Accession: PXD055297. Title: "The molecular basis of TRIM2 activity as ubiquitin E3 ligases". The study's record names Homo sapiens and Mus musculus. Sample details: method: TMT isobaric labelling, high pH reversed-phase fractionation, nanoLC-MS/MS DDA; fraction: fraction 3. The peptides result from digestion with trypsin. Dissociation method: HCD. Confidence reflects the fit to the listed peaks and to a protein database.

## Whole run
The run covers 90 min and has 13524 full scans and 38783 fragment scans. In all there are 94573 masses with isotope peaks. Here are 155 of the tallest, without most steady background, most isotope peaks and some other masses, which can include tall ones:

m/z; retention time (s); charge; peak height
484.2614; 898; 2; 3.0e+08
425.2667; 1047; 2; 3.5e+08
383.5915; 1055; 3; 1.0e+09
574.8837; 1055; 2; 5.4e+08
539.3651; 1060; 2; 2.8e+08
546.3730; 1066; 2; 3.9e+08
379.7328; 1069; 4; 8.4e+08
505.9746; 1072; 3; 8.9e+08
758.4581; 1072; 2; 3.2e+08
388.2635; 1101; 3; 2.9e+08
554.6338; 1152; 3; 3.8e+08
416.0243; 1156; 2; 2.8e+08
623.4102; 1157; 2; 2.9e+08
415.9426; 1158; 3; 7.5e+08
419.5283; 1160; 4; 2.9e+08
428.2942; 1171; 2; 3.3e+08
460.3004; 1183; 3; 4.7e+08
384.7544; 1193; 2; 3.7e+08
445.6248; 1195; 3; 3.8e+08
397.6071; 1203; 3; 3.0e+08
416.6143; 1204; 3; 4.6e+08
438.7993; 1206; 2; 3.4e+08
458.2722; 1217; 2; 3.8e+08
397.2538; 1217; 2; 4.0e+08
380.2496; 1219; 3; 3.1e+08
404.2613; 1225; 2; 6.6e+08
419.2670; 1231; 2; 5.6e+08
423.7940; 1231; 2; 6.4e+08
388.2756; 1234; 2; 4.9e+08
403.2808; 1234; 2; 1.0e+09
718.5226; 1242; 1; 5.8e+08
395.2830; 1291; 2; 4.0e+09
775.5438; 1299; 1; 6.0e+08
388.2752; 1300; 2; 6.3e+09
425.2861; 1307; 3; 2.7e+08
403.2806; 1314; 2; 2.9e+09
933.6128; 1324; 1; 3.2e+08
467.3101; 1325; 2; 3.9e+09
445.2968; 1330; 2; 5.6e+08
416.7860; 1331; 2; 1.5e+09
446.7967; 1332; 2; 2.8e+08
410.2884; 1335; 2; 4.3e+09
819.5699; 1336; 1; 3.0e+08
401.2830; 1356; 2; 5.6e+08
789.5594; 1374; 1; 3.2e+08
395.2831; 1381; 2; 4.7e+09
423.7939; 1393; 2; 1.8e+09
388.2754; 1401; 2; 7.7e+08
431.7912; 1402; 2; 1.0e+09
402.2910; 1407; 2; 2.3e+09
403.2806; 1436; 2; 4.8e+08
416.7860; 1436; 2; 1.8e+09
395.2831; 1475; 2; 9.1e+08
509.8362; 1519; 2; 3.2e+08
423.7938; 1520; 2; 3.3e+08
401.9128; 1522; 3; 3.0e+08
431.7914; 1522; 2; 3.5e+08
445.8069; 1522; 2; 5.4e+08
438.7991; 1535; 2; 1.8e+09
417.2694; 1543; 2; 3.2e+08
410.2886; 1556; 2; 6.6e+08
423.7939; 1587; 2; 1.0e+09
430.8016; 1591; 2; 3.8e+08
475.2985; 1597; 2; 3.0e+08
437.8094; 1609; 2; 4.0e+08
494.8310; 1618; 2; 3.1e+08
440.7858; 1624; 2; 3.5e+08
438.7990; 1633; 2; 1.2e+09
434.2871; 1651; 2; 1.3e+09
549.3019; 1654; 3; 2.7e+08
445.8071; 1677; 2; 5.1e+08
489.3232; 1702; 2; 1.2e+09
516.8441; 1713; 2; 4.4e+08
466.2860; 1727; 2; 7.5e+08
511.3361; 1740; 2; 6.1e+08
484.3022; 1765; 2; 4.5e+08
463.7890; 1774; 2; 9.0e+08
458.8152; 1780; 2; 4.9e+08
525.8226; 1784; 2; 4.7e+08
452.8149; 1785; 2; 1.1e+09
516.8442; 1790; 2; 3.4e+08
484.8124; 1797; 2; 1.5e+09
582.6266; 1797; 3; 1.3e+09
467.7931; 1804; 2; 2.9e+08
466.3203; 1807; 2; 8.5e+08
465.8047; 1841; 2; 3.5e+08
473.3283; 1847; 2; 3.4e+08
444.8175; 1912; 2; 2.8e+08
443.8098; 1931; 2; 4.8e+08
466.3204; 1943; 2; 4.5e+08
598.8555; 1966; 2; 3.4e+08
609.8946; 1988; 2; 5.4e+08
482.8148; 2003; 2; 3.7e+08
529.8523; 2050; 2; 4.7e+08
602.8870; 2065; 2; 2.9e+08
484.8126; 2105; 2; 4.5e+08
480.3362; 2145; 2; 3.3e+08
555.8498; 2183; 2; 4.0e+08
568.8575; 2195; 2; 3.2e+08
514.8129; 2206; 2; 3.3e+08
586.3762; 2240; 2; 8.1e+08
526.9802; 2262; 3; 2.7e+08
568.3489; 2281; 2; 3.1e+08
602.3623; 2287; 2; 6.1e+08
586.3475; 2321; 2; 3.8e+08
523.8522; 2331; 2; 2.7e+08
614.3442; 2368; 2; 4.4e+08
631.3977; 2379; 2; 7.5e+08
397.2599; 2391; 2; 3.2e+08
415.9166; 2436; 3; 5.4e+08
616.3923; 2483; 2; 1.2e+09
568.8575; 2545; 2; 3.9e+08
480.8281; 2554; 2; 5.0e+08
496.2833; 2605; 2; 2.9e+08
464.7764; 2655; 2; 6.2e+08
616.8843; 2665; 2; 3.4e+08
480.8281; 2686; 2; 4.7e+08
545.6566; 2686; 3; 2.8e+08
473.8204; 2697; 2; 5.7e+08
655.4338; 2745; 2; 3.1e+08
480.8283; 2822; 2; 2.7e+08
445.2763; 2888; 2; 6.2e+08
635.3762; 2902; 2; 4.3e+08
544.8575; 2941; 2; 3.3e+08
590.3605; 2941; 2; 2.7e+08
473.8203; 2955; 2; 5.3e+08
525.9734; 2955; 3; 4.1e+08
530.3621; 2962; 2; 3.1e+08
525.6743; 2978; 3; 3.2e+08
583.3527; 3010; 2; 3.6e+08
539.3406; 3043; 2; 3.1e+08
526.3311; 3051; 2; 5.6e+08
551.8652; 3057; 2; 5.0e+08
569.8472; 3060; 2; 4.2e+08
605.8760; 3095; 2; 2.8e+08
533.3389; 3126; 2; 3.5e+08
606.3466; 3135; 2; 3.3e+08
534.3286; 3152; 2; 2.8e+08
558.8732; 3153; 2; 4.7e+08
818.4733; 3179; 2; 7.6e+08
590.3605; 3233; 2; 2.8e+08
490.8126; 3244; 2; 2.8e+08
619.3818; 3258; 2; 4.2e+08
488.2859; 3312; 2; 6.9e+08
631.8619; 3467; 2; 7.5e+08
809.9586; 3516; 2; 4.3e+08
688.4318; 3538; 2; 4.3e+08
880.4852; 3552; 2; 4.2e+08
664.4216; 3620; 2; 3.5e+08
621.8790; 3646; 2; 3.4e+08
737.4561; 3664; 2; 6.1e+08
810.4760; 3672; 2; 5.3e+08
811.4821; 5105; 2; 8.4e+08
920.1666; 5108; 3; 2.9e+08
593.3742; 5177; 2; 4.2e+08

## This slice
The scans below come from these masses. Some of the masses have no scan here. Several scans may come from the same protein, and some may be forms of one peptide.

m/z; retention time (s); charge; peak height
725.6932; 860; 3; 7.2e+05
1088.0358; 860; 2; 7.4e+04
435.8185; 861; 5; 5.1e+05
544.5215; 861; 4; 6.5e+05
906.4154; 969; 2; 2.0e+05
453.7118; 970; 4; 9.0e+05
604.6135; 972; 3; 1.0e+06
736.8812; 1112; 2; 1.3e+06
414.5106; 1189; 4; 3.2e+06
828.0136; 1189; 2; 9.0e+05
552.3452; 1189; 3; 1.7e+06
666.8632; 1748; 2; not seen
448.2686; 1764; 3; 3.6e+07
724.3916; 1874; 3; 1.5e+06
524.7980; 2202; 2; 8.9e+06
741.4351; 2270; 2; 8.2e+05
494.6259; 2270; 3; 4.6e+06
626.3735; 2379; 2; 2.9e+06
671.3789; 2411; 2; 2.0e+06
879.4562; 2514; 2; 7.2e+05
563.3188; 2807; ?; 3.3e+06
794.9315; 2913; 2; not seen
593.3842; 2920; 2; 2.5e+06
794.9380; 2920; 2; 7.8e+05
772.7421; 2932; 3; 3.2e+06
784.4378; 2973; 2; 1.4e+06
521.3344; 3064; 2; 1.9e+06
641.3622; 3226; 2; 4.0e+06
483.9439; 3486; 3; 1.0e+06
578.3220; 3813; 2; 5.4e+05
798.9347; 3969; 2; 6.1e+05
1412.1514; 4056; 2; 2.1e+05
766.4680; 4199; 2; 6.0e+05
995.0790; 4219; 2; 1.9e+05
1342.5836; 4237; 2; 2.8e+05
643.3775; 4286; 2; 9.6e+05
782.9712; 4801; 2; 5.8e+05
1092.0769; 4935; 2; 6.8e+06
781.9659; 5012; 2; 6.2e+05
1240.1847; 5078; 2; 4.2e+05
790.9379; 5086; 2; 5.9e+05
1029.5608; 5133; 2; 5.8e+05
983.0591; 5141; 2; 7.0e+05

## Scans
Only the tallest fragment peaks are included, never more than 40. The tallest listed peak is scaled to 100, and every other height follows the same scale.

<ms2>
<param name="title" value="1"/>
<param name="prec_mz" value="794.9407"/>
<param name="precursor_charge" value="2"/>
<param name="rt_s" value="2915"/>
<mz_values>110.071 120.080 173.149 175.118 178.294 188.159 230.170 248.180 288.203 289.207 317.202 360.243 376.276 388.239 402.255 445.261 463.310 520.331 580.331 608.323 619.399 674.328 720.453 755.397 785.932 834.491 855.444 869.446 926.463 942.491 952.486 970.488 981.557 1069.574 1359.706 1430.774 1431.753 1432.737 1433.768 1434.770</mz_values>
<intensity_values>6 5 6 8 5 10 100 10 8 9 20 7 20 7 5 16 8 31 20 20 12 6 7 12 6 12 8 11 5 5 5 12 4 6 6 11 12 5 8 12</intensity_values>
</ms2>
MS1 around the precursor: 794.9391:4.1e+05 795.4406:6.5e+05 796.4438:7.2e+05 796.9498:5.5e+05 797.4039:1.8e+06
Leading candidate: (+229.16)-SAGYFNTVGSK(+229.16) (secure, 99%)
Annotation:
* 230.17 = intact tag
* 520.33 = y3
* 317.20 = b1
* 608.32 = b4
* 376.28 = y1
* 580.33 = a4
* 445.26 = b3
* 970.49 = b7
* 619.40 = y4
* 755.40 = b5
* 834.49 = y6
* 869.45 = b6
* 289.21 = a1
* 463.31 = y2
* 388.24 = b2
* 720.45 = y5
* 360.24 = a2
* 785.93 = parent-H2O++
* 952.49 = b7-H2O
* 942.49 = a7
* 120.08 = imm. F
* 981.56 = y7

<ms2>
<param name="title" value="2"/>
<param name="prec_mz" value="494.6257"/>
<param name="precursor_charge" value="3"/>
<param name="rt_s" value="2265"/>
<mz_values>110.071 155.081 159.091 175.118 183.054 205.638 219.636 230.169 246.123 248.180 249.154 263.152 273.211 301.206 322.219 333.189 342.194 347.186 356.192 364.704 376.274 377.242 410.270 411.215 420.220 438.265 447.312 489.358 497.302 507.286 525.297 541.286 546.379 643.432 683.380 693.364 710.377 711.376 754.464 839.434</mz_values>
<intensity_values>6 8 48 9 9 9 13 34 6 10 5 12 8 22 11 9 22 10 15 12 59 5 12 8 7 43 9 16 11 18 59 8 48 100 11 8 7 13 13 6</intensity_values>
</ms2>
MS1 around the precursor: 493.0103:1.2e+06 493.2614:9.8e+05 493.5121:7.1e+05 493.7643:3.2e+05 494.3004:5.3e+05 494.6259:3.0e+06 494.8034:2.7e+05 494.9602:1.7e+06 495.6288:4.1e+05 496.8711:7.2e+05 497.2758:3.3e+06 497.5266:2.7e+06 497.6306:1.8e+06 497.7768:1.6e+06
Leading candidate: (+229.16)-AHSWQPGIK(+229.16) (secure, 99%)
Annotation:
* 643.43 = y4
* 525.30 = b3
* 376.27 = y1
* 159.09 = imm. W
* 546.38 = y3
* 438.27 = b2
* 230.17 = intact tag
* 301.21 = b1
* 507.29 = b3-H2O
* 489.36 = y2
* 356.19 = b4++
* 711.38 = b4
* 219.64 = b2++
* 754.46 = y5-NH3
* 263.15 = b3++
* 410.27 = a2
* 683.38 = a4
* 322.22 = y4++
* 497.30 = a3
* 347.19 = b4-H2O++
* 155.08 = int. PG
* 693.36 = b4-H2O
* 411.22 = b5-H2O++
* 273.21 = a1
* 420.22 = b5++
* 839.43 = b5
* 110.07 = imm. H

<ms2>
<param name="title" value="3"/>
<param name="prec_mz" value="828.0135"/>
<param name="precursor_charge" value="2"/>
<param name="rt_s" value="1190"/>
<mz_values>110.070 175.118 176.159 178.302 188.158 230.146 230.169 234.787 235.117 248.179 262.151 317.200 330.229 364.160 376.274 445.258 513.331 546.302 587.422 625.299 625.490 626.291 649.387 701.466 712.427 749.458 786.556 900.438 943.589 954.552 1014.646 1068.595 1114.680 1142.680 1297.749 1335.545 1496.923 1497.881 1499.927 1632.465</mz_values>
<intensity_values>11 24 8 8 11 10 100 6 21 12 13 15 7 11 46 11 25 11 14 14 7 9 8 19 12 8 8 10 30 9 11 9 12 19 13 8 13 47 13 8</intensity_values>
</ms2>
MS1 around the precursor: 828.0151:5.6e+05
Leading candidate: (+229.16)-K(+229.16)NLEAQHK(+229.16) (secure, 99%)
Annotation:
* 230.17 = intact tag
* 376.27 = y1
* 943.59 = b4
* 513.33 = y2
* 701.47 = b2
* 1142.68 = b6
* 587.42 = b1
* 712.43 = y4
* 110.07 = imm. H
* 954.55 = y6
* 1068.60 = y7
* 786.56 = a3

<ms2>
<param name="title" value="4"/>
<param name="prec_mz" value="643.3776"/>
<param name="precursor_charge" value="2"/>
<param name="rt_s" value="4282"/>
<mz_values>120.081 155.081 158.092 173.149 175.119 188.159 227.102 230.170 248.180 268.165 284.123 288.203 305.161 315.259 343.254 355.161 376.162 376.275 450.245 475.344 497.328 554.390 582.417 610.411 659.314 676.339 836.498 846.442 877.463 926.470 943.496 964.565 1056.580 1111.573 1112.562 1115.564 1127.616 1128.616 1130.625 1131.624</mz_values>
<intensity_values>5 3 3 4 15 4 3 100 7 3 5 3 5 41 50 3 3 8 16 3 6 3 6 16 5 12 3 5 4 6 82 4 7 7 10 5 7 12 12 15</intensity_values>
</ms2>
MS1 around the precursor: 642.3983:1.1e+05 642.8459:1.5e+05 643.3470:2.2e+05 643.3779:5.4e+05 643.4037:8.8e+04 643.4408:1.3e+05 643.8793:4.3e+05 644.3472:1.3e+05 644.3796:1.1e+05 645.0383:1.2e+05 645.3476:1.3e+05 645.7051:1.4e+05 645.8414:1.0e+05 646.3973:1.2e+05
Leading candidate: (+229.16)-LPGLPEGAFR (secure, 99%)
Annotation:
* 230.17 = intact tag
* 943.50 = y9
* 343.25 = b1
* 315.26 = a1
* 610.41 = b4
* 450.25 = y4
* 175.12 = y1
* 676.34 = y6
* 582.42 = a4
* 497.33 = b3
* 926.47 = y9-NH3
* 846.44 = y8
* 659.31 = y6-NH3
* 305.16 = y2-NH3
* 284.12 = int. PEG
* 120.08 = imm. F
* 964.57 = b8
* 268.17 = int. PGL
* 355.16 = int. PEGA
* 227.10 = int. PE
* 836.50 = b6
* 158.09 = y1-NH3
* 155.08 = int. PG

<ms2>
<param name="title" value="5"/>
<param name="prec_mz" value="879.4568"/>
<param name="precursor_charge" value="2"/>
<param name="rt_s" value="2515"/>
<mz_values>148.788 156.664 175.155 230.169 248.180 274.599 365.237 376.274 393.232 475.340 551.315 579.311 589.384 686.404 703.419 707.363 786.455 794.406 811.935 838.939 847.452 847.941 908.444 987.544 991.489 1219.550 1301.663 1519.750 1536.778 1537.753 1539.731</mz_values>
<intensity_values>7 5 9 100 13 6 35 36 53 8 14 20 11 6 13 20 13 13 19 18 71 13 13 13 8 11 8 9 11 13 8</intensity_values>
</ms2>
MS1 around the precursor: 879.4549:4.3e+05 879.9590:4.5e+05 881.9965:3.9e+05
Leading candidate: (+229.16)-YWQSNM(+15.99)NNVK(+229.16) (secure, 99%)
Annotation:
* 230.17 = intact tag
* 847.45 = parent-CH4SO++
* 393.23 = b1
* 376.27 = y1
* 365.24 = a1
* 579.31 = b2
* 707.36 = b3
* 551.32 = a2
* 703.42 = y4
* 794.41 = b4
* 908.44 = b5
* 987.54 = y7-CH4SO
* 589.38 = y3
* 475.34 = y2
* 686.40 = y4-NH3

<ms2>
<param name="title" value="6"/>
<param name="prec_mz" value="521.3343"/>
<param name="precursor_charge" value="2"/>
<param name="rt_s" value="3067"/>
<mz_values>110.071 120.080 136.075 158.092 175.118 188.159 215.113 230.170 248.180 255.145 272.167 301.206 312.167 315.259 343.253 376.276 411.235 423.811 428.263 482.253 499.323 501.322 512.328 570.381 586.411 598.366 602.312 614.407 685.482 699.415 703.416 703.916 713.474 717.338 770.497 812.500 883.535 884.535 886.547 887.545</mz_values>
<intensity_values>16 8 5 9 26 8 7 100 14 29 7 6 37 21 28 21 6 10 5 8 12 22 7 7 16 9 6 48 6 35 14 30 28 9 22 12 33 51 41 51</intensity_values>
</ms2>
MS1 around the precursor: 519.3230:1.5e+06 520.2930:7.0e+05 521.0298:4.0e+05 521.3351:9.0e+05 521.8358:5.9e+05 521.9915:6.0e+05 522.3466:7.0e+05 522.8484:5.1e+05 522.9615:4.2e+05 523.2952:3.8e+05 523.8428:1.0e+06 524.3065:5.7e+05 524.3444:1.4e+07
Leading candidate: (+229.16)-ITGLVGPR (secure, 99%)
Annotation:
* 230.17 = intact tag
* 614.41 = b4
* 312.17 = y3-NH3
* 699.42 = y7
* 255.15 = y2-NH3
* 343.25 = b1
* 713.47 = b5
* 175.12 = y1
* 501.32 = b3
* 770.50 = b6
* 315.26 = a1
* 586.41 = a4
* 598.37 = y6
* 158.09 = y1-NH3
* 512.33 = parent-H2O++
* 411.24 = y4-NH3
* 685.48 = a5
* 428.26 = y4

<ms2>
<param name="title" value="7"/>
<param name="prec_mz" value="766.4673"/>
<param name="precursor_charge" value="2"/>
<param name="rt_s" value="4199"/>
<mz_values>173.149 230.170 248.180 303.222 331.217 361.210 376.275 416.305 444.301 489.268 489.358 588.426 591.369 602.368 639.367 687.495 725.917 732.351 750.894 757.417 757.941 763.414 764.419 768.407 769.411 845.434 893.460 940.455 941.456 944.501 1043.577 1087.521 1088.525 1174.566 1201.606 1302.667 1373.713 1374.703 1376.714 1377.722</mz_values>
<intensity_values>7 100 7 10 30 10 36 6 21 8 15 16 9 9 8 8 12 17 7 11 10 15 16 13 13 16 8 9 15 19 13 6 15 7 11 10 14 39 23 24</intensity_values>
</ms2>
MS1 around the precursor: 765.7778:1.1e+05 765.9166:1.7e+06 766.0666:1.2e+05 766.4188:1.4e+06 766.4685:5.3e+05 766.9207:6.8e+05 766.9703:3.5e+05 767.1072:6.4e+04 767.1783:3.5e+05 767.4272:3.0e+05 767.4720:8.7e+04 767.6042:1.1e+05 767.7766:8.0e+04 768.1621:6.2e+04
Leading candidate: (+229.16)-MQNELVVLK(+229.16) (secure, 99%)
Annotation:
* 230.17 = intact tag
* 376.28 = y1
* 944.50 = b6
* 732.35 = b4
* 845.43 = b5
* 588.43 = y3
* 489.36 = y2
* 1043.58 = b7
* 361.21 = b1
* 489.27 = b2
* 687.50 = y4

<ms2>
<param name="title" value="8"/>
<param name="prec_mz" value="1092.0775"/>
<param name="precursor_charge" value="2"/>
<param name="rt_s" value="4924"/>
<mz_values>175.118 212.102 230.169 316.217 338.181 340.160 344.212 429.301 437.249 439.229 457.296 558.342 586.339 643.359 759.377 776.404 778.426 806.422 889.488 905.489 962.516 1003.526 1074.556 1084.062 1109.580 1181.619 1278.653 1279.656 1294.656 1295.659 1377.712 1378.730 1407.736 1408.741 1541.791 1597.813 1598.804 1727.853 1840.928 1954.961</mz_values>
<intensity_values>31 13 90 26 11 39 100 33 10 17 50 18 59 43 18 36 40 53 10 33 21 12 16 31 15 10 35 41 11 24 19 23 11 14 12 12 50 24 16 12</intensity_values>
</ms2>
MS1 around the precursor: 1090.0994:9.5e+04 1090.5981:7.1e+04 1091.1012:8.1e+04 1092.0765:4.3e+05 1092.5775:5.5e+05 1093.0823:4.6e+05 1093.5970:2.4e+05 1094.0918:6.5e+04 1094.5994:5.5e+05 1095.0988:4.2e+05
Leading candidate: (+229.16)-NLEGYVGFANLPNQVYR (secure, 99%)
Annotation:
* 344.21 = b1
* 230.17 = intact tag
* 586.34 = b3
* 806.42 = b5
* 457.30 = b2
* 643.36 = b4
* 1279.66 = y11 iso1
* 778.43 = a5
* 340.16 = int. PNQ
* 776.40 = y6
* 1278.65 = y11
* 905.49 = b6
* 429.30 = a2
* 175.12 = y1
* 316.22 = a1
* 962.52 = b7
* 1377.71 = y12
* 759.38 = y6-NH3
* 558.34 = a3
* 439.23 = int. NLPN
* 1074.56 = y9
* 1109.58 = b8
* 1408.74 = b11 iso1
* 212.10 = int. PN
* 1003.53 = y8
* 1597.81 = y14
* 1407.74 = b11
* 1294.66 = b10
* 338.18 = y2
* 437.25 = y3
* 889.49 = y7

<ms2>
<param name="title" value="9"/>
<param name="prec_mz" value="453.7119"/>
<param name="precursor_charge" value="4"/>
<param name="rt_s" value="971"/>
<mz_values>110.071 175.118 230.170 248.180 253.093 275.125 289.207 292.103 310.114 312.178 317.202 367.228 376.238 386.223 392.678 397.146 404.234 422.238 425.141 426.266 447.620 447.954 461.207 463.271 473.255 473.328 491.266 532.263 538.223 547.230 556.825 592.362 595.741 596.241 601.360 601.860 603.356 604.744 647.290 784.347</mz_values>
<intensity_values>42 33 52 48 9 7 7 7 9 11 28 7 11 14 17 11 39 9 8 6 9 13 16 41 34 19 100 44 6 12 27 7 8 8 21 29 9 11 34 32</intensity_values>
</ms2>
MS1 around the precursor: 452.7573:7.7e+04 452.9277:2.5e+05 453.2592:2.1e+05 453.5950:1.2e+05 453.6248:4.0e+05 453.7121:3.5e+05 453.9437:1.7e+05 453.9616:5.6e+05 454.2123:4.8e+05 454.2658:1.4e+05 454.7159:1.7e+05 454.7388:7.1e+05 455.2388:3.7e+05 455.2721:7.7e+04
Leading candidate: (+229.16)-SSSLDGDHHDGYHR (secure, 99%)
Annotation:
* 491.27 = b3
* 230.17 = intact tag
* 532.26 = y4
* 110.07 = imm. H
* 463.27 = a3
* 404.23 = b2
* 473.26 = b3-H2O
* 647.29 = y5
* 175.12 = y1
* 784.35 = y6
* 317.20 = b1
* 392.68 = y6++
* 461.21 = y7++
* 386.22 = b2-H2O
* 547.23 = y9++
* 376.24 = a2
* 604.74 = y10++
* 312.18 = y2
* 310.11 = int. GDH
* 253.09 = int. DH
* 596.24 = y10-H2O++ iso1
* 595.74 = y10-H2O++
* 425.14 = int. DGDH
* 275.13 = int. HH
* 289.21 = a1
* 538.22 = y9-H2O++

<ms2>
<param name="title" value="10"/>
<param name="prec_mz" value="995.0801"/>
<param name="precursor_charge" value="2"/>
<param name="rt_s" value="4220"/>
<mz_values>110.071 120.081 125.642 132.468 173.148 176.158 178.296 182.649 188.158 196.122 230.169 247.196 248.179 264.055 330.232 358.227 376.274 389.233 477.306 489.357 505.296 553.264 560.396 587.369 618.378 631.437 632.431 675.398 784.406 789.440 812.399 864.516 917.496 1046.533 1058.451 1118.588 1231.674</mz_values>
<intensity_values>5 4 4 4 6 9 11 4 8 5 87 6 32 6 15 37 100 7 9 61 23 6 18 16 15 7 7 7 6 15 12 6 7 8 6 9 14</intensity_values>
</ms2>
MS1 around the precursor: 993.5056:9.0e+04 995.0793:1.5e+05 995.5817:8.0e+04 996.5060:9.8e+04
Leading candidate: (+229.16)-QFLGNQEAIQAAIK(+229.16) (secure, 99%)
Annotation:
* 376.27 = y1
* 230.17 = intact tag
* 489.36 = y2
* 358.23 = b1
* 505.30 = b2
* 560.40 = y3
* 618.38 = b3
* 789.44 = b5
* 330.23 = a1
* 477.31 = a2
* 1046.53 = b7
* 675.40 = b4
* 917.50 = b6
* 631.44 = y4
* 120.08 = imm. F

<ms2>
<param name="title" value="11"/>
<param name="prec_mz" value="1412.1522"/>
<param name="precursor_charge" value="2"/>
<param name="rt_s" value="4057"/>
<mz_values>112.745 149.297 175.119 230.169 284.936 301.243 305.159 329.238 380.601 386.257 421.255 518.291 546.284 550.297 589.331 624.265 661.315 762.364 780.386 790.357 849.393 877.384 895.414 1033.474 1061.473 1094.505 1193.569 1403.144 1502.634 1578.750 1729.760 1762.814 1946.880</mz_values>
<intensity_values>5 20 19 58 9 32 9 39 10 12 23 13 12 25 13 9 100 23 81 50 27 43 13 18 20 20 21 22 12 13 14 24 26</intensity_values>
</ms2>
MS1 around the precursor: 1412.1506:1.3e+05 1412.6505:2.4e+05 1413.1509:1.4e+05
Leading candidate: (+229.16)-VGC(+57.02)DESPSPSEQQVAQDTEEVFR (secure, 99%)
Annotation:
* 661.32 = b4
* 780.39 = y6
* 230.17 = intact tag
* 790.36 = b5
* 877.38 = b6
* 329.24 = b1
* 301.24 = a1
* 849.39 = a6
* 1946.88 = y17
* 550.30 = y4
* 1762.81 = y15
* 762.36 = y6-H2O
* 421.26 = y3
* 1403.14 = parent-H2O++
* 1193.57 = y10
* 1061.47 = b8
* 1094.51 = y9
* 175.12 = y1
* 1033.47 = a8
* 1729.76 = b14
* 895.41 = y7
* 518.29 = a3
* 1578.75 = y13
* 386.26 = b2
* 546.28 = b3
* 1502.63 = b12
* 305.16 = y2-NH3

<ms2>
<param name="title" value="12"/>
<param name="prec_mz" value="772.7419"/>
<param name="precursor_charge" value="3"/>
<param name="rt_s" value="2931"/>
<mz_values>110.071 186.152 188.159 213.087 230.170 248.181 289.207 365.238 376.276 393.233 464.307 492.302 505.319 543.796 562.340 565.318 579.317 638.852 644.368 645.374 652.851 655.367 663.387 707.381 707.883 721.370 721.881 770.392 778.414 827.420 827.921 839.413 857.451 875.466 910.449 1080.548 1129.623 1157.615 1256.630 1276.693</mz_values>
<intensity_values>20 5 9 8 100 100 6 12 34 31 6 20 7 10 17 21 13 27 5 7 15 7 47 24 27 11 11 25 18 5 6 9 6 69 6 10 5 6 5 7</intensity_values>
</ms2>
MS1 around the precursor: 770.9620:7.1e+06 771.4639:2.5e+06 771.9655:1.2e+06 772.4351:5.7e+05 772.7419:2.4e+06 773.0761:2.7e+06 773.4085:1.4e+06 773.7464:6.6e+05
Leading candidate: (+229.16)-ENVM(+15.99)RHFALDAAATVAAQR (outside chance, 20%) / (+229.16)-PSYLRM(+15.99)HERTHTGEK(+229.16) (outside chance, 20%)
Annotation for the first candidate:
* 230.17 = intact tag
* 875.47 = b5
* 110.07 = imm. H
* 652.85 = y13++
* 579.32 = y12++
* 721.37 = y14++
* 543.80 = y11++
* 645.37 = y6
* 827.92 = b13-NH3++
* 857.45 = b5-H2O
* 1157.62 = y12
* 827.42 = b13-H2O++

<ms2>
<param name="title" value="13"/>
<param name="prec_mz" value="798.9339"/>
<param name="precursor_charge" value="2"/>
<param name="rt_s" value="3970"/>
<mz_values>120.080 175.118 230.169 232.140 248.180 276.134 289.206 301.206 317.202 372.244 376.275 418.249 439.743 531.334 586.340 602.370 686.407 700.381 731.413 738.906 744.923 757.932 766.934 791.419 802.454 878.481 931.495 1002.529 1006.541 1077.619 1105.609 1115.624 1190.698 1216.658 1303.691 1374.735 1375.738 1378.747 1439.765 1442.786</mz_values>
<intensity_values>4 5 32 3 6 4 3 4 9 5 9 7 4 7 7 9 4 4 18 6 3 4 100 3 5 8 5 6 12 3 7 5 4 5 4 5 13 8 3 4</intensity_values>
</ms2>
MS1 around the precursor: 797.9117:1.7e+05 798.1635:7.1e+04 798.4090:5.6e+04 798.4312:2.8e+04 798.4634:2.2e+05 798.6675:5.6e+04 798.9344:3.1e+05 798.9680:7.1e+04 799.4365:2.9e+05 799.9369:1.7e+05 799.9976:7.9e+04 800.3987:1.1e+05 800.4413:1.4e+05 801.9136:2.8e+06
Leading candidate: (+229.16)-STLAEFQVIM(+15.99)GR (secure, 99%)
Annotation:
* 766.93 = parent-CH4SO++
* 230.17 = intact tag
* 731.41 = b5
* 1006.54 = b7
* 602.37 = b4
* 317.20 = b1
* 878.48 = b6
* 1105.61 = b8
* 418.25 = b2
* 531.33 = b3
* 1002.53 = y9-CH4SO
* 175.12 = y1
* 1216.66 = y11-CH4SO
* 802.45 = y7-CH4SO
* 931.50 = y8-CH4SO
* 1115.62 = y10-CH4SO
* 120.08 = imm. F
* 289.21 = a1
* 232.14 = y2
* 1077.62 = a8

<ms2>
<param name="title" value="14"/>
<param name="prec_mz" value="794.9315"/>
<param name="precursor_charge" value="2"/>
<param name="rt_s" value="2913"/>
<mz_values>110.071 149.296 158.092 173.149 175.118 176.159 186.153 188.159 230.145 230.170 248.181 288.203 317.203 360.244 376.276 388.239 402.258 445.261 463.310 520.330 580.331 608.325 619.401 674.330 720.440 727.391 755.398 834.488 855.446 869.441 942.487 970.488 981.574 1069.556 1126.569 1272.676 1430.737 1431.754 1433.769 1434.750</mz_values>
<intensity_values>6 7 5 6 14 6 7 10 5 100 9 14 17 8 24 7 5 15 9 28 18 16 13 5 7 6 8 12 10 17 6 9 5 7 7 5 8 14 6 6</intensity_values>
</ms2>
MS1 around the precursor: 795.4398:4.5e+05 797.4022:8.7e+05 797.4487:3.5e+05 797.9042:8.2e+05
Same precursor as scan 1 and at about the same time. Shared peaks include that scan's b7, y1, y2, y3, y4, y5, y6 and y7.
Leading candidate: (+229.16)-SAGYFNTVGSK(+229.16) (probable, 90%)
Annotation:
* 230.17 = intact tag
* 520.33 = y3
* 376.28 = y1
* 580.33 = a4
* 317.20 = b1
* 869.44 = b6
* 608.33 = b4
* 445.26 = b3
* 619.40 = y4
* 834.49 = y6
* 463.31 = y2
* 970.49 = b7
* 755.40 = b5
* 360.24 = a2
* 720.44 = y5
* 388.24 = b2
* 1126.57 = b9
* 1069.56 = b8
* 942.49 = a7
* 1272.68 = y10
* 981.57 = y7

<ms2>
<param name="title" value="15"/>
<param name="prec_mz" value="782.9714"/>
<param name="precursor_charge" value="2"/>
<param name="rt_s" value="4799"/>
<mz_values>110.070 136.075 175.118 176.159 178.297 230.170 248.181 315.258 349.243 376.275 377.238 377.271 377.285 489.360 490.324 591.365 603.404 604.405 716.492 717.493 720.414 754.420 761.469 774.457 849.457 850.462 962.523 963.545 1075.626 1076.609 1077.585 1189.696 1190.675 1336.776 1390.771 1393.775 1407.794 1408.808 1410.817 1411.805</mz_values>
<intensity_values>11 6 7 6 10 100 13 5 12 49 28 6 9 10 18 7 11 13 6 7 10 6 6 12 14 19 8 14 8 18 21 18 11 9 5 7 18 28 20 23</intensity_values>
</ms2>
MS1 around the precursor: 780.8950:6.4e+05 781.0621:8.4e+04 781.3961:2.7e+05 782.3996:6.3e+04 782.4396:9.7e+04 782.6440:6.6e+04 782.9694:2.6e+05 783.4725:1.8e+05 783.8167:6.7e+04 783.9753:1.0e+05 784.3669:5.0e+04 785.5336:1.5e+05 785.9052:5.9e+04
Leading candidate: (+229.16)-FLTEEINIK(+229.16) (secure, 99%)
Annotation:
* 230.17 = intact tag
* 376.28 = y1
* 377.24 = b1
* 490.32 = b2
* 849.46 = b5
* 349.24 = a1
* 774.46 = parent-NH3++
* 603.40 = y3
* 489.36 = y2
* 720.41 = b4
* 962.52 = b6
* 1075.63 = y7
* 591.37 = b3
* 716.49 = y4

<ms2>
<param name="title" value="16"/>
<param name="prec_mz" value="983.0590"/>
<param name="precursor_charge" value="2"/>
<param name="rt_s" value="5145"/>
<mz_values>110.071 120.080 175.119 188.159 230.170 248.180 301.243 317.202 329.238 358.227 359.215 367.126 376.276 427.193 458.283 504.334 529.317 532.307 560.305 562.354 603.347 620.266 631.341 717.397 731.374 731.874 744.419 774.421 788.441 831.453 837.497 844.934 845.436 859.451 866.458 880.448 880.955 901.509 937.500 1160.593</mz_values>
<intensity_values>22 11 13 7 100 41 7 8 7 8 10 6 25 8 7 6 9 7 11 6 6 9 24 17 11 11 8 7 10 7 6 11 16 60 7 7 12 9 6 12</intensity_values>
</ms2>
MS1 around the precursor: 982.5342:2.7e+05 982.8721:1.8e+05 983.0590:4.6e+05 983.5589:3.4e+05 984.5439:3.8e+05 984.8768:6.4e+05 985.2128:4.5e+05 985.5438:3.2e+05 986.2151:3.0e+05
Leading candidate: (+229.16)-EVATSLAYLPEWK(+229.16) (secure, 99%)
Annotation:
* 230.17 = intact tag
* 376.28 = y1
* 717.40 = b5
* 788.44 = y4
* 359.22 = b1
* 901.51 = b7
* 529.32 = b3
* 458.28 = b2
* 562.35 = y2

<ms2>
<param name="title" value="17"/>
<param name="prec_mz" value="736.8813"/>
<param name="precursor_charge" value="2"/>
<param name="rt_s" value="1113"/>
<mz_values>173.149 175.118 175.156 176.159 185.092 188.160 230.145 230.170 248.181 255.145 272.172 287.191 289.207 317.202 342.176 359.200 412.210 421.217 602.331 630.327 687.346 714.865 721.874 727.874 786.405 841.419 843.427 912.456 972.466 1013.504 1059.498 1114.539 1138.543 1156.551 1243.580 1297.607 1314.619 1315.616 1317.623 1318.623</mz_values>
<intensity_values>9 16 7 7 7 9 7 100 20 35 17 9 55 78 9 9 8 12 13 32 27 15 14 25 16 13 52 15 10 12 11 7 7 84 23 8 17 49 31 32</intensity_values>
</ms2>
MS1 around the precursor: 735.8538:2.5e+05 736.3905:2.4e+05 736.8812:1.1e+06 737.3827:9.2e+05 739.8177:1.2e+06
Leading candidate: (+229.16)-SPSEGPGATTSPR (secure, 99%)
Annotation:
* 230.17 = intact tag
* 1156.55 = y12
* 317.20 = b1
* 289.21 = a1
* 843.43 = y9
* 255.15 = y2-NH3
* 630.33 = b4
* 687.35 = b5
* 727.87 = parent-H2O++
* 272.17 = y2
* 175.12 = y1
* 786.41 = y8
* 912.46 = b8
* 841.42 = b7
* 602.33 = a4
* 1013.50 = b9
* 1059.50 = y11
* 972.47 = y10
* 359.20 = y3
* 342.18 = y3-NH3
* 1138.54 = y12-H2O
* 185.09 = int. PS

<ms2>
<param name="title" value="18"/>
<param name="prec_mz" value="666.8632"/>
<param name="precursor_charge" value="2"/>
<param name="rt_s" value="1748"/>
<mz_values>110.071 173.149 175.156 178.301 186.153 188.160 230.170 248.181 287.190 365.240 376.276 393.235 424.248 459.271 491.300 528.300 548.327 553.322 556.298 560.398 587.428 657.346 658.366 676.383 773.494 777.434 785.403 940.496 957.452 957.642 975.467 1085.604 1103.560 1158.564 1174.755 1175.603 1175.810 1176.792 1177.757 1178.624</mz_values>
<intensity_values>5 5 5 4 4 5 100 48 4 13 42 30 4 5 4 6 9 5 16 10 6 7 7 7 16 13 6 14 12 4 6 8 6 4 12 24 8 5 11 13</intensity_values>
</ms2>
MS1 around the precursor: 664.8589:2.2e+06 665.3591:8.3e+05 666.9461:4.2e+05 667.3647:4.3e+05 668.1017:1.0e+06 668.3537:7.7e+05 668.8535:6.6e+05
Leading candidate: (+229.16)-GDTGPQGDK(+229.16) (favoured, 80%)
Annotation:
* 230.17 = intact tag
* 376.28 = y1
* 957.45 = b8
* 548.33 = y3
* 676.38 = y4
* 658.37 = y4-H2O
* 657.35 = b5
* 785.40 = b6
* 491.30 = y2
* 287.19 = b1

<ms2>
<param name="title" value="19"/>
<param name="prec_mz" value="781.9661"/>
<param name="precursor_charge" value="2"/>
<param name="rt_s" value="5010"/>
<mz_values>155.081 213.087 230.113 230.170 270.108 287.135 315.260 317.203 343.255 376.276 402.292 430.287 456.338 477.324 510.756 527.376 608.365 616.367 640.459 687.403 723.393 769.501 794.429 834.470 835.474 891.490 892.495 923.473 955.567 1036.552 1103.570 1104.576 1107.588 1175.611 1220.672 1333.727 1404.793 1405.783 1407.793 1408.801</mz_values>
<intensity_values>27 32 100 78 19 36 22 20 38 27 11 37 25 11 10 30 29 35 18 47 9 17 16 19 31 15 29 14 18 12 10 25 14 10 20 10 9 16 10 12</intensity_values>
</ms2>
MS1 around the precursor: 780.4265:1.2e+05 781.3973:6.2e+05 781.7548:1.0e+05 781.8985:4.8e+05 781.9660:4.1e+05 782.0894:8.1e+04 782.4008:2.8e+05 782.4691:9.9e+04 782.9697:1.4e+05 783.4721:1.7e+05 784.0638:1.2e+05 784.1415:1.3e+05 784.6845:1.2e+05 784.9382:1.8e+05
Leading candidate: (+229.16)-ILALEADMTK(+229.16) (secure, 99%)
Annotation:
* 230.17 = intact tag
* 343.26 = b1
* 527.38 = b3
* 608.37 = y3
* 376.28 = y1
* 456.34 = b2
* 315.26 = a1
* 1220.67 = y9
* 640.46 = b4
* 955.57 = b7
* 769.50 = b5
* 794.43 = y5
* 923.47 = y6
* 1107.59 = y8
* 1036.55 = y7
* 477.32 = y2
* 723.39 = y4

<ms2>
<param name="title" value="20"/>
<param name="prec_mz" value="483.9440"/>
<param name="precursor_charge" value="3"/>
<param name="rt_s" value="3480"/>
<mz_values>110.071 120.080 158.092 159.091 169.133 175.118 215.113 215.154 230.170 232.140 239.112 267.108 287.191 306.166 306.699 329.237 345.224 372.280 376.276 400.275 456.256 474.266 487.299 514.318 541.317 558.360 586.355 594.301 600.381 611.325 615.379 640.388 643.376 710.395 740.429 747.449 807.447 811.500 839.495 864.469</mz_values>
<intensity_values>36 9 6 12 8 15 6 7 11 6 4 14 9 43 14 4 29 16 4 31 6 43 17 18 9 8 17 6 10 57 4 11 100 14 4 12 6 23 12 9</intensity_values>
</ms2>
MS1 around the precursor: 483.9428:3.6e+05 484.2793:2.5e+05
Leading candidate: (+229.16)-GLWGPVHELGR (secure, 99%)
Annotation:
* 643.38 = b4
* 611.33 = y5
* 474.27 = y4
* 306.17 = y5++
* 110.07 = imm. H
* 400.28 = b2
* 345.22 = y3
* 811.50 = a6
* 586.36 = b3
* 372.28 = a2
* 175.12 = y1
* 267.11 = int. HE
* 710.40 = y6
* 839.50 = b6
* 159.09 = imm. W
* 230.17 = intact tag
* 287.19 = b1
* 864.47 = y8
* 558.36 = a3
* 456.26 = y4-H2O
* 215.11 = y2-NH3
* 807.45 = y7
* 594.30 = y5-NH3
* 158.09 = y1-NH3
* 232.14 = y2
* 239.11 = int. HE-CO
* 740.43 = b5
* 615.38 = a4

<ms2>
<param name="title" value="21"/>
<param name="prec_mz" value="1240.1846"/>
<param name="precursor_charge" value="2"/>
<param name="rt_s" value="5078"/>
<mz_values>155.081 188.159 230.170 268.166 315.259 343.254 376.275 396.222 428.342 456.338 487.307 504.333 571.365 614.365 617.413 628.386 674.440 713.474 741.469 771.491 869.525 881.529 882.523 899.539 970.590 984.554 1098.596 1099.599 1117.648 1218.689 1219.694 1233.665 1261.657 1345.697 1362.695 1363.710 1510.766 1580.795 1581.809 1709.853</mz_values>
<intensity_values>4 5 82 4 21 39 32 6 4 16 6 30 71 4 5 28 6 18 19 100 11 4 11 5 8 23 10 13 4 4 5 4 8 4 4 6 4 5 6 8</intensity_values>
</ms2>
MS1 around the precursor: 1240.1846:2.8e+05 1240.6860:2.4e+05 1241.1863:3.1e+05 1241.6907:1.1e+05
Leading candidate: (+229.16)-LLDGIQDNYTFAQPGIQK(+229.16) (secure, 99%)
Annotation:
* 771.49 = y5
* 230.17 = intact tag
* 571.37 = b3
* 343.25 = b1
* 376.28 = y1
* 504.33 = y2
* 628.39 = b4
* 984.55 = b7
* 315.26 = a1
* 741.47 = b5
* 713.47 = a5
* 456.34 = b2
* 1099.60 = b8 iso1
* 869.53 = b6
* 882.52 = y6-NH3
* 1098.60 = b8
* 970.59 = y7
* 1261.66 = b9
* 487.31 = y2-NH3
* 396.22 = int. QPGI
* 674.44 = y4
* 1581.81 = b12 iso1
* 617.41 = y3
* 899.54 = y6
* 1580.80 = b12
* 1219.69 = y9 iso1
* 428.34 = a2
* 1233.67 = a9
* 1117.65 = y8
* 1218.69 = y9
* 155.08 = int. PG
* 268.17 = int. PGI
* 1345.70 = b10-NH3
* 1362.70 = b10

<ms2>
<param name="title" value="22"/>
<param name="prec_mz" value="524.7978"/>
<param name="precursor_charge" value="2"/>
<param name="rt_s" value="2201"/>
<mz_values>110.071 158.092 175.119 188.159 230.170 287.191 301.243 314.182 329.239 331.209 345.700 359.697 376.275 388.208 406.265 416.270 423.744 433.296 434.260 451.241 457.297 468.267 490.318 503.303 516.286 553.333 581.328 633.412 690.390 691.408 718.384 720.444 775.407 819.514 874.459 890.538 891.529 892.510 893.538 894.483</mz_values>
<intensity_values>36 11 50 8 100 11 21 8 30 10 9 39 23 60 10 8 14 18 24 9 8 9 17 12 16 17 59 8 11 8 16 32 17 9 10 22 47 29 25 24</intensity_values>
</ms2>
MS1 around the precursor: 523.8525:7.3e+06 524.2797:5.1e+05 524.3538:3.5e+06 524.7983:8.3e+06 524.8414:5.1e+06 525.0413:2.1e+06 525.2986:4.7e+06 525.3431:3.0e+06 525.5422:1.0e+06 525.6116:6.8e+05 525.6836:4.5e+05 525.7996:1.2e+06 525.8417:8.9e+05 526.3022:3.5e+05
Leading candidate: (+229.16)-GFFHGVR (secure, 99%)
Annotation:
* 230.17 = intact tag
* 388.21 = b5++
* 581.33 = b3
* 175.12 = y1
* 359.70 = b4++
* 110.07 = imm. H
* 434.26 = b2
* 553.33 = a3
* 775.41 = b5
* 516.29 = parent-NH3++
* 718.38 = b4
* 690.39 = a4
* 287.19 = b1
* 158.09 = y1-NH3
* 406.27 = a2
* 331.21 = y3
* 468.27 = y4
* 451.24 = y4-NH3
* 314.18 = y3-NH3

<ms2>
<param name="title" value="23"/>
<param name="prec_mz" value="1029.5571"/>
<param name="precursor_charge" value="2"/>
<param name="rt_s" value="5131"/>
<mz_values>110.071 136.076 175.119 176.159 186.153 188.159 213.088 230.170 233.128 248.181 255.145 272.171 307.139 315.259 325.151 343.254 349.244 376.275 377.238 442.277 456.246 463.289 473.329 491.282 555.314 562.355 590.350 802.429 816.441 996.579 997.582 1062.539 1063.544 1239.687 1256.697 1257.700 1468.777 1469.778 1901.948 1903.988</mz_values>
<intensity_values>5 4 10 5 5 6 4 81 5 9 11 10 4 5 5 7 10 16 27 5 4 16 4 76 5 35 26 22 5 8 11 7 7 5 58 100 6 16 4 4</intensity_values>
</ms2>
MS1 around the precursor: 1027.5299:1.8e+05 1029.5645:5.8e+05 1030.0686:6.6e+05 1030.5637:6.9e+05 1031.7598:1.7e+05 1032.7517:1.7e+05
Leading candidate: (+229.16)-FNVPDPYPGSTLVGLPR (probable, 90%)
Annotation:
* 230.17 = intact tag
* 491.28 = b2
* 1256.70 = y12
* 562.36 = a3
* 377.24 = b1
* 590.35 = b3
* 802.43 = b5
* 463.29 = a2
* 255.15 = y2-NH3
* 349.24 = a1
* 272.17 = y2
* 175.12 = y1
* 996.58 = y10
* 1063.54 = b7 iso1
* 1062.54 = b7
* 1468.78 = y14
* 555.31 = int. PGSTLV
* 442.28 = y4
* 213.09 = int. PD
* 136.08 = imm. Y
* 456.25 = int. PGSTL

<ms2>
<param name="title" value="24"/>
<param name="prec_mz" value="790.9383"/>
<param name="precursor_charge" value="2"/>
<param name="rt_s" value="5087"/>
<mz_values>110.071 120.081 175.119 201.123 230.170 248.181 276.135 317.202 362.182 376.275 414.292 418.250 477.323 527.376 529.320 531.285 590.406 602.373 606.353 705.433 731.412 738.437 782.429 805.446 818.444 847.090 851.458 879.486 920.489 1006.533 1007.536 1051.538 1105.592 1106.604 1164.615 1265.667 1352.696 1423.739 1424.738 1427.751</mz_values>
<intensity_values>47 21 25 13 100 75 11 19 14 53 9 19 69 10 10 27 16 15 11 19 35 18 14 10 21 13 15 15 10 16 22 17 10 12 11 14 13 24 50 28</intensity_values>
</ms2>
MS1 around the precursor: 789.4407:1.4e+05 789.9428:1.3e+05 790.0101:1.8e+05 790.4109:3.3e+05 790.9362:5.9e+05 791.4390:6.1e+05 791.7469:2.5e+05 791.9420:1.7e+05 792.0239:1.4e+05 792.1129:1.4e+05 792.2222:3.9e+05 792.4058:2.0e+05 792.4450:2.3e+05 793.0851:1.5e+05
Compared with scan 13, the neutral mass is about 15.99 Da lighter. Shared peaks include that scan's b1, b2, b4, b5, b7 and y1.
Leading candidate: (+229.16)-STLAEFQVIMGR (secure, 99%)
Annotation:
* 230.17 = intact tag
* 731.41 = b5
* 175.12 = y1
* 120.08 = imm. F
* 317.20 = b1
* 418.25 = b2
* 1006.53 = b7
* 602.37 = b4
* 782.43 = parent-NH3++

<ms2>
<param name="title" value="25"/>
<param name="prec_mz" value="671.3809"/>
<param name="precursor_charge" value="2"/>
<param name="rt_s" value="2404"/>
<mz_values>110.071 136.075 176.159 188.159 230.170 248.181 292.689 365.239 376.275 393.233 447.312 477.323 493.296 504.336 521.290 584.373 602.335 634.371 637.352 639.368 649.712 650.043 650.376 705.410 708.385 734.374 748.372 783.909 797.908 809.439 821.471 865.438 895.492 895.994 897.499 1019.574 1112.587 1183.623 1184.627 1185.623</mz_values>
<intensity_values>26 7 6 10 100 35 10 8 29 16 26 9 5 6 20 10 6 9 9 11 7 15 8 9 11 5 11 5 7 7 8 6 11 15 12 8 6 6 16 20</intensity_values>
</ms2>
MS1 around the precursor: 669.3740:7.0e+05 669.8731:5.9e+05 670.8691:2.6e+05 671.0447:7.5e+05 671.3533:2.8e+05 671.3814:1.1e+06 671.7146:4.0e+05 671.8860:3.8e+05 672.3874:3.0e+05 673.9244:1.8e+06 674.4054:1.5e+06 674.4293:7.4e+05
Leading candidate: (+229.16)-YQLAC(+57.02)TK(+229.16) (secure, 99%)
Annotation:
* 230.17 = intact tag
* 376.28 = y1
* 521.29 = b2
* 393.23 = b1
* 708.39 = y4
* 705.41 = b4
* 477.32 = y2
* 637.35 = y3
* 634.37 = b3
* 365.24 = a1
* 821.47 = y5
* 136.08 = imm. Y
* 865.44 = b5
* 493.30 = a2

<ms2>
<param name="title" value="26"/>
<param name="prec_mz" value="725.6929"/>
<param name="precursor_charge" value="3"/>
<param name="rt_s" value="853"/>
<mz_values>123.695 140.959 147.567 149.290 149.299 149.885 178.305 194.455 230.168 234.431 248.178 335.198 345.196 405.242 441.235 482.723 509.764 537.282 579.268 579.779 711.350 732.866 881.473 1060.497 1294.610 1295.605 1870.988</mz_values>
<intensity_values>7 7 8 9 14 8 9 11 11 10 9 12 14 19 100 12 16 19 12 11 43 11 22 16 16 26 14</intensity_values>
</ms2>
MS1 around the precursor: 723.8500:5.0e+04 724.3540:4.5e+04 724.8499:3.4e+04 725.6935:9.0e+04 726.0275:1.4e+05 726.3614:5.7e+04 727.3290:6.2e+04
Leading candidate: (+229.16)-DAPRPDHPPHDGHSPASR (probable, 90%)
Annotation:
* 441.24 = b6++
* 711.35 = y7
* 881.47 = b6
* 509.76 = b7++
* 1294.61 = y12
* 1060.50 = y10
* 345.20 = b1
* 579.27 = y11++
* 335.20 = b4++
* 732.87 = b11++
* 230.17 = intact tag

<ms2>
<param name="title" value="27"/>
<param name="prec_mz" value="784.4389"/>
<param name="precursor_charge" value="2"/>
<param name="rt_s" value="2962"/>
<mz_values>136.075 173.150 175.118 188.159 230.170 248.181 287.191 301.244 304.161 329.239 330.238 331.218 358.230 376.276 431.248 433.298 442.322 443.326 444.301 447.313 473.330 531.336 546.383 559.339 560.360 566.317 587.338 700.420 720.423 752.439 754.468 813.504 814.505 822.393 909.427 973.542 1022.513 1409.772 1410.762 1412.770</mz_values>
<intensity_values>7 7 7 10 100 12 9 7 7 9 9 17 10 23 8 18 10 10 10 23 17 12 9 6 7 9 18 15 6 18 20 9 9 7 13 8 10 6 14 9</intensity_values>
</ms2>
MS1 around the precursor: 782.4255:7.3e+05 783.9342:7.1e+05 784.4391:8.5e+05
Leading candidate: (+229.16)-GSGYGGNSLLGK(+229.16) (probable, 90%)
Annotation:
* 230.17 = intact tag
* 376.28 = y1
* 433.30 = y2
* 909.43 = b8
* 1022.51 = b9
* 546.38 = y3
* 287.19 = b1
* 431.25 = b3
* 822.39 = b7
* 136.08 = imm. Y

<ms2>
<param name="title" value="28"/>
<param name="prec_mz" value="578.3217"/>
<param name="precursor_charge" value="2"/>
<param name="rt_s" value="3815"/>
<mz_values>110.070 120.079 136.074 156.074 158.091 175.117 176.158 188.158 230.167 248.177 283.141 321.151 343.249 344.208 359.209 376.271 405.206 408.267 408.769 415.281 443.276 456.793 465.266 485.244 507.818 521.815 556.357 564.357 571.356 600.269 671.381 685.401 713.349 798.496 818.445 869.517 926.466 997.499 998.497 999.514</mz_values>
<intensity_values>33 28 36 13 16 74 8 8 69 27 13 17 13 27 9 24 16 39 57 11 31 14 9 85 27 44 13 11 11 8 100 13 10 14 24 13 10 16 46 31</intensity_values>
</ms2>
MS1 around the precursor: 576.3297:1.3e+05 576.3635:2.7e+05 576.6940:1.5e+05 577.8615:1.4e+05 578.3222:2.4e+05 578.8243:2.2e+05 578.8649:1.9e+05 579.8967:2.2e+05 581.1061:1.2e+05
Leading candidate: (+229.16)-NVLDFYR (secure, 99%)
Annotation:
* 671.38 = b4
* 485.24 = y3
* 175.12 = y1
* 230.17 = intact tag
* 136.07 = imm. Y
* 443.28 = b2
* 120.08 = imm. F
* 344.21 = b1
* 818.45 = b5
* 321.15 = y2-NH3
* 158.09 = y1-NH3
* 556.36 = b3
* 415.28 = a2
* 713.35 = y5
* 600.27 = y4

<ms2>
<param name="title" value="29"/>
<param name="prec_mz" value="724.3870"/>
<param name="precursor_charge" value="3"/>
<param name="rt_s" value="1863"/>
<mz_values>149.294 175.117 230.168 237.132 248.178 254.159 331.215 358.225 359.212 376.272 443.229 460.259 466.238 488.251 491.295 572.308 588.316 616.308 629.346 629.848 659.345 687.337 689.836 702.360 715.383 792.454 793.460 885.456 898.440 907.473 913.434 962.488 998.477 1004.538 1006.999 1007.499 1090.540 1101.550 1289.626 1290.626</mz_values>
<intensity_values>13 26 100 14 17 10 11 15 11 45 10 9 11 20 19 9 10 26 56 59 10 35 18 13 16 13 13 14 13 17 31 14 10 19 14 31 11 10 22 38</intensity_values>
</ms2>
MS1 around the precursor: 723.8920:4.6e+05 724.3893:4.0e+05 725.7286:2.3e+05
Leading candidate: (+229.16)-EEQAPEPRPDTTVDK(+229.16) picked at isotope +1 (secure, 99%)
Annotation:
* 230.17 = intact tag
* 629.85 = y9++ iso1
* 629.35 = y9++
* 376.27 = y1
* 687.34 = b4
* 913.43 = b6
* 616.31 = b3
* 488.25 = b2
* 1004.54 = y7
* 491.30 = y2
* 689.84 = b10++
* 907.47 = y6
* 793.46 = y5 iso1
* 792.45 = y5
* 359.21 = b1
* 466.24 = int. PRPD
* 331.22 = a1
* 659.35 = a4
* 588.32 = a3
* 460.26 = a2
* 572.31 = y8-NH3++

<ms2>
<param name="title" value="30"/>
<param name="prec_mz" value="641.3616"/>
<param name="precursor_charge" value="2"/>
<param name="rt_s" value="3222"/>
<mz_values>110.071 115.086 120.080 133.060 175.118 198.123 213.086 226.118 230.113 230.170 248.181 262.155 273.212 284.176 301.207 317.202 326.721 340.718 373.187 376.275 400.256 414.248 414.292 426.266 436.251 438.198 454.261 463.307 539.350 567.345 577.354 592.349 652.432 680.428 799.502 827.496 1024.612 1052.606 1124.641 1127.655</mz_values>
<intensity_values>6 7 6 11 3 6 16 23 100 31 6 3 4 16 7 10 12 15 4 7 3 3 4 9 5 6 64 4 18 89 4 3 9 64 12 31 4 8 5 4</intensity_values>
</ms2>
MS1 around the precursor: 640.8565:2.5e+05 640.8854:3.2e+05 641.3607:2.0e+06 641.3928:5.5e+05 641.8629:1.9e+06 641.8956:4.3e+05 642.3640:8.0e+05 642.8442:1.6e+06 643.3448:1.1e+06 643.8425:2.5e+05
Leading candidate: (+229.16)-SHLIFPQPN (uncertain, 50%) / (+229.16)-SHIIFPQPN (uncertain, 50%)
Annotation for the first candidate:
* 230.11 = y2
* 567.35 = b3
* 680.43 = b4
* 454.26 = b2
* 827.50 = b5
* 230.17 = intact tag
* 226.12 = int. PQ
* 539.35 = a3
* 213.09 = y2-NH3
* 340.72 = b4++
* 799.50 = a5
* 133.06 = y1
* 317.20 = b1
* 426.27 = a2
* 652.43 = a4
* 1052.61 = b7
* 198.12 = int. PQ-CO
* 438.20 = y4-NH3
* 120.08 = imm. F
* 110.07 = imm. H
* 436.25 = b2-H2O
* 373.19 = int. FPQ
* 1024.61 = a7
* 414.25 = b5++

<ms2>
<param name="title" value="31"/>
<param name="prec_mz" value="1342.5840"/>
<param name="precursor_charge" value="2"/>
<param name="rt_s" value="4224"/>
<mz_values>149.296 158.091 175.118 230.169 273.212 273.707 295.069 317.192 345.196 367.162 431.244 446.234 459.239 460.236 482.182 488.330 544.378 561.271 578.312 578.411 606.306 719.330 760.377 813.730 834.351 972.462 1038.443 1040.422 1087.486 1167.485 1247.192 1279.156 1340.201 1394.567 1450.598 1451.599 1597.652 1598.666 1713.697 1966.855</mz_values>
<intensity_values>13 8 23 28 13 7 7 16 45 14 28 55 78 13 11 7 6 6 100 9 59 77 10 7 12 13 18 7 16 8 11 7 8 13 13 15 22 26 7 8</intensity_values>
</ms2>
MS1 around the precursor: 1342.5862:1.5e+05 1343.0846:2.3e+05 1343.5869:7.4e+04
Leading candidate: (+229.16)-DNFPGPDDFGPEEGFDASDEAAR (secure, 99%)
Annotation:
* 578.31 = a3
* 459.24 = b2
* 719.33 = y7
* 606.31 = b3
* 446.23 = y4
* 345.20 = b1
* 431.24 = a2
* 230.17 = intact tag
* 175.12 = y1
* 1038.44 = y10
* 1087.49 = b8
* 317.19 = y3
* 1451.60 = y14 iso1
* 367.16 = int. PGPD
* 1450.60 = y14
* 972.46 = b7
* 834.35 = y8
* 482.18 = int. PGPDD
* 760.38 = b5
* 158.09 = y1-NH3
* 1167.49 = y11

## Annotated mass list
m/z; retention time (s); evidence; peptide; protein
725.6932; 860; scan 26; (+229.16)-DAPRPDHPPHDGHSPASR; Wdr33
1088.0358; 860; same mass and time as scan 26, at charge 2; (+229.16)-DAPRPDHPPHDGHSPASR; Wdr33
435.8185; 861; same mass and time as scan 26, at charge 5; (+229.16)-DAPRPDHPPHDGHSPASR; Wdr33
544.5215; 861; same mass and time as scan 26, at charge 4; (+229.16)-DAPRPDHPPHDGHSPASR; Wdr33
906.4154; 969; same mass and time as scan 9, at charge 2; (+229.16)-SSSLDGDHHDGYHR; Wdr33
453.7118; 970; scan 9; (+229.16)-SSSLDGDHHDGYHR; Wdr33
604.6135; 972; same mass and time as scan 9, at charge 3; (+229.16)-SSSLDGDHHDGYHR; Wdr33
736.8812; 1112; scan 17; (+229.16)-SPSEGPGATTSPR; Apc
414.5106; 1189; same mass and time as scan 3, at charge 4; (+229.16)-K(+229.16)NLEAQHK(+229.16); Septin7
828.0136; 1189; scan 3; (+229.16)-K(+229.16)NLEAQHK(+229.16); Septin7
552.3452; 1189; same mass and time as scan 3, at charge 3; (+229.16)-K(+229.16)NLEAQHK(+229.16); Septin7
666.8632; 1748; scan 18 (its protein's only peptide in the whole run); (+229.16)-GDTGPQGDK(+229.16) (uncertain); COL6A5, if the peptide is right (rests on one peptide)
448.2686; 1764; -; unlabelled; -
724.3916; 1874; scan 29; (+229.16)-EEQAPEPRPDTTVDK(+229.16) picked at isotope +1; Gpatch1
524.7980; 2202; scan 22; (+229.16)-GFFHGVR; Slc25a1
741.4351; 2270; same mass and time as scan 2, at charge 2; (+229.16)-AHSWQPGIK(+229.16); Ehbp1
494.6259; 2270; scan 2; (+229.16)-AHSWQPGIK(+229.16); Ehbp1
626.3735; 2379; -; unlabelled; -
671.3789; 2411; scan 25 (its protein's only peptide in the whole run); (+229.16)-YQLAC(+57.02)TK(+229.16); Bach2 (rests on one peptide)
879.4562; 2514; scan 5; (+229.16)-YWQSNM(+15.99)NNVK(+229.16); Wdr33
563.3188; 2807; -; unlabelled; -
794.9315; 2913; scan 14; (+229.16)-SAGYFNTVGSK(+229.16); Gpatch1
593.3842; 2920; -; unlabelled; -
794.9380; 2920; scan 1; (+229.16)-SAGYFNTVGSK(+229.16); Gpatch1
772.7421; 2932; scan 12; (+229.16)-ENVM(+15.99)RHFALDAAATVAAQR (only a guess); Amot, if the peptide is right
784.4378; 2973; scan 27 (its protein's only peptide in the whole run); (+229.16)-GSGYGGNSLLGK(+229.16); Pck2 (or a close relative) (rests on one peptide)
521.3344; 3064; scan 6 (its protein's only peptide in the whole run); (+229.16)-ITGLVGPR; Lifr (rests on one peptide)
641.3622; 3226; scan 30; (+229.16)-SHLIFPQPN (I or L uncertain); Pcdhga6 (or a close relative)
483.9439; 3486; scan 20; (+229.16)-GLWGPVHELGR; Tcaf1
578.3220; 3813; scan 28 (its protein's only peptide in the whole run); (+229.16)-NVLDFYR; Smg5 (rests on one peptide)
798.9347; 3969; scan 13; (+229.16)-STLAEFQVIM(+15.99)GR; Tcaf1
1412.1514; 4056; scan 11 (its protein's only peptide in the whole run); (+229.16)-VGC(+57.02)DESPSPSEQQVAQDTEEVFR; Bak1 (rests on one peptide)
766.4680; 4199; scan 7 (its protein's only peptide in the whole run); (+229.16)-MQNELVVLK(+229.16); Ikbip (rests on one peptide)
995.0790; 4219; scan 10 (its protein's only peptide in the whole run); (+229.16)-QFLGNQEAIQAAIK(+229.16); Bpgm (rests on one peptide)
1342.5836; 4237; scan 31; (+229.16)-DNFPGPDDFGPEEGFDASDEAAR; Wdr33
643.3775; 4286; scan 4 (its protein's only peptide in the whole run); (+229.16)-LPGLPEGAFR; Islr (rests on one peptide)
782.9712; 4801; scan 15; (+229.16)-FLTEEINIK(+229.16); a variant or close relative of Pcdhga6
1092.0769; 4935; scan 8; (+229.16)-NLEGYVGFANLPNQVYR; Septin7
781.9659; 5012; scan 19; (+229.16)-ILALEADMTK(+229.16); Amot (or a close relative)
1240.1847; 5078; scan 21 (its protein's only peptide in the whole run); (+229.16)-LLDGIQDNYTFAQPGIQK(+229.16); TBC1D22B (rests on one peptide)
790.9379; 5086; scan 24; (+229.16)-STLAEFQVIMGR; Tcaf1
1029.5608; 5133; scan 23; (+229.16)-FNVPDPYPGSTLVGLPR; Gpatch1
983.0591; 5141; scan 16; (+229.16)-EVATSLAYLPEWK(+229.16); Tcaf1

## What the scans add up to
- Scans 1, 14, 23 and 29: 3 peptides of G patch domain-containing protein 1 (Gpatch1, Q9DBM1). These scans cover residues 58-68, 623-639 and 721-735 of its 930 residues.
- Scans 3 and 8: 2 peptides of Septin-7 (Septin7, O55131). These scans cover residues 25-41 and 387-394 of its 436 residues.
- Scans 5, 9, 26 and 31: 4 peptides of pre-mRNA 3' end processing protein WDR33 (Wdr33, Q8K4P0). These scans cover residues 187-196, 1115-1137, 1191-1208 and 1271-1284 of its 1330 residues.
- Scans 13, 16, 20 and 24: 3 peptides of TRPM8 channel-associated factor 1 (Tcaf1, Q8BNE1). These scans cover residues 416-427, 751-761 and 898-910 of its 924 residues.
- Scans 15 and 30: 2 peptides of Protocadherin gamma A6 (Pcdhga6, Q91XY2) or of its close relatives.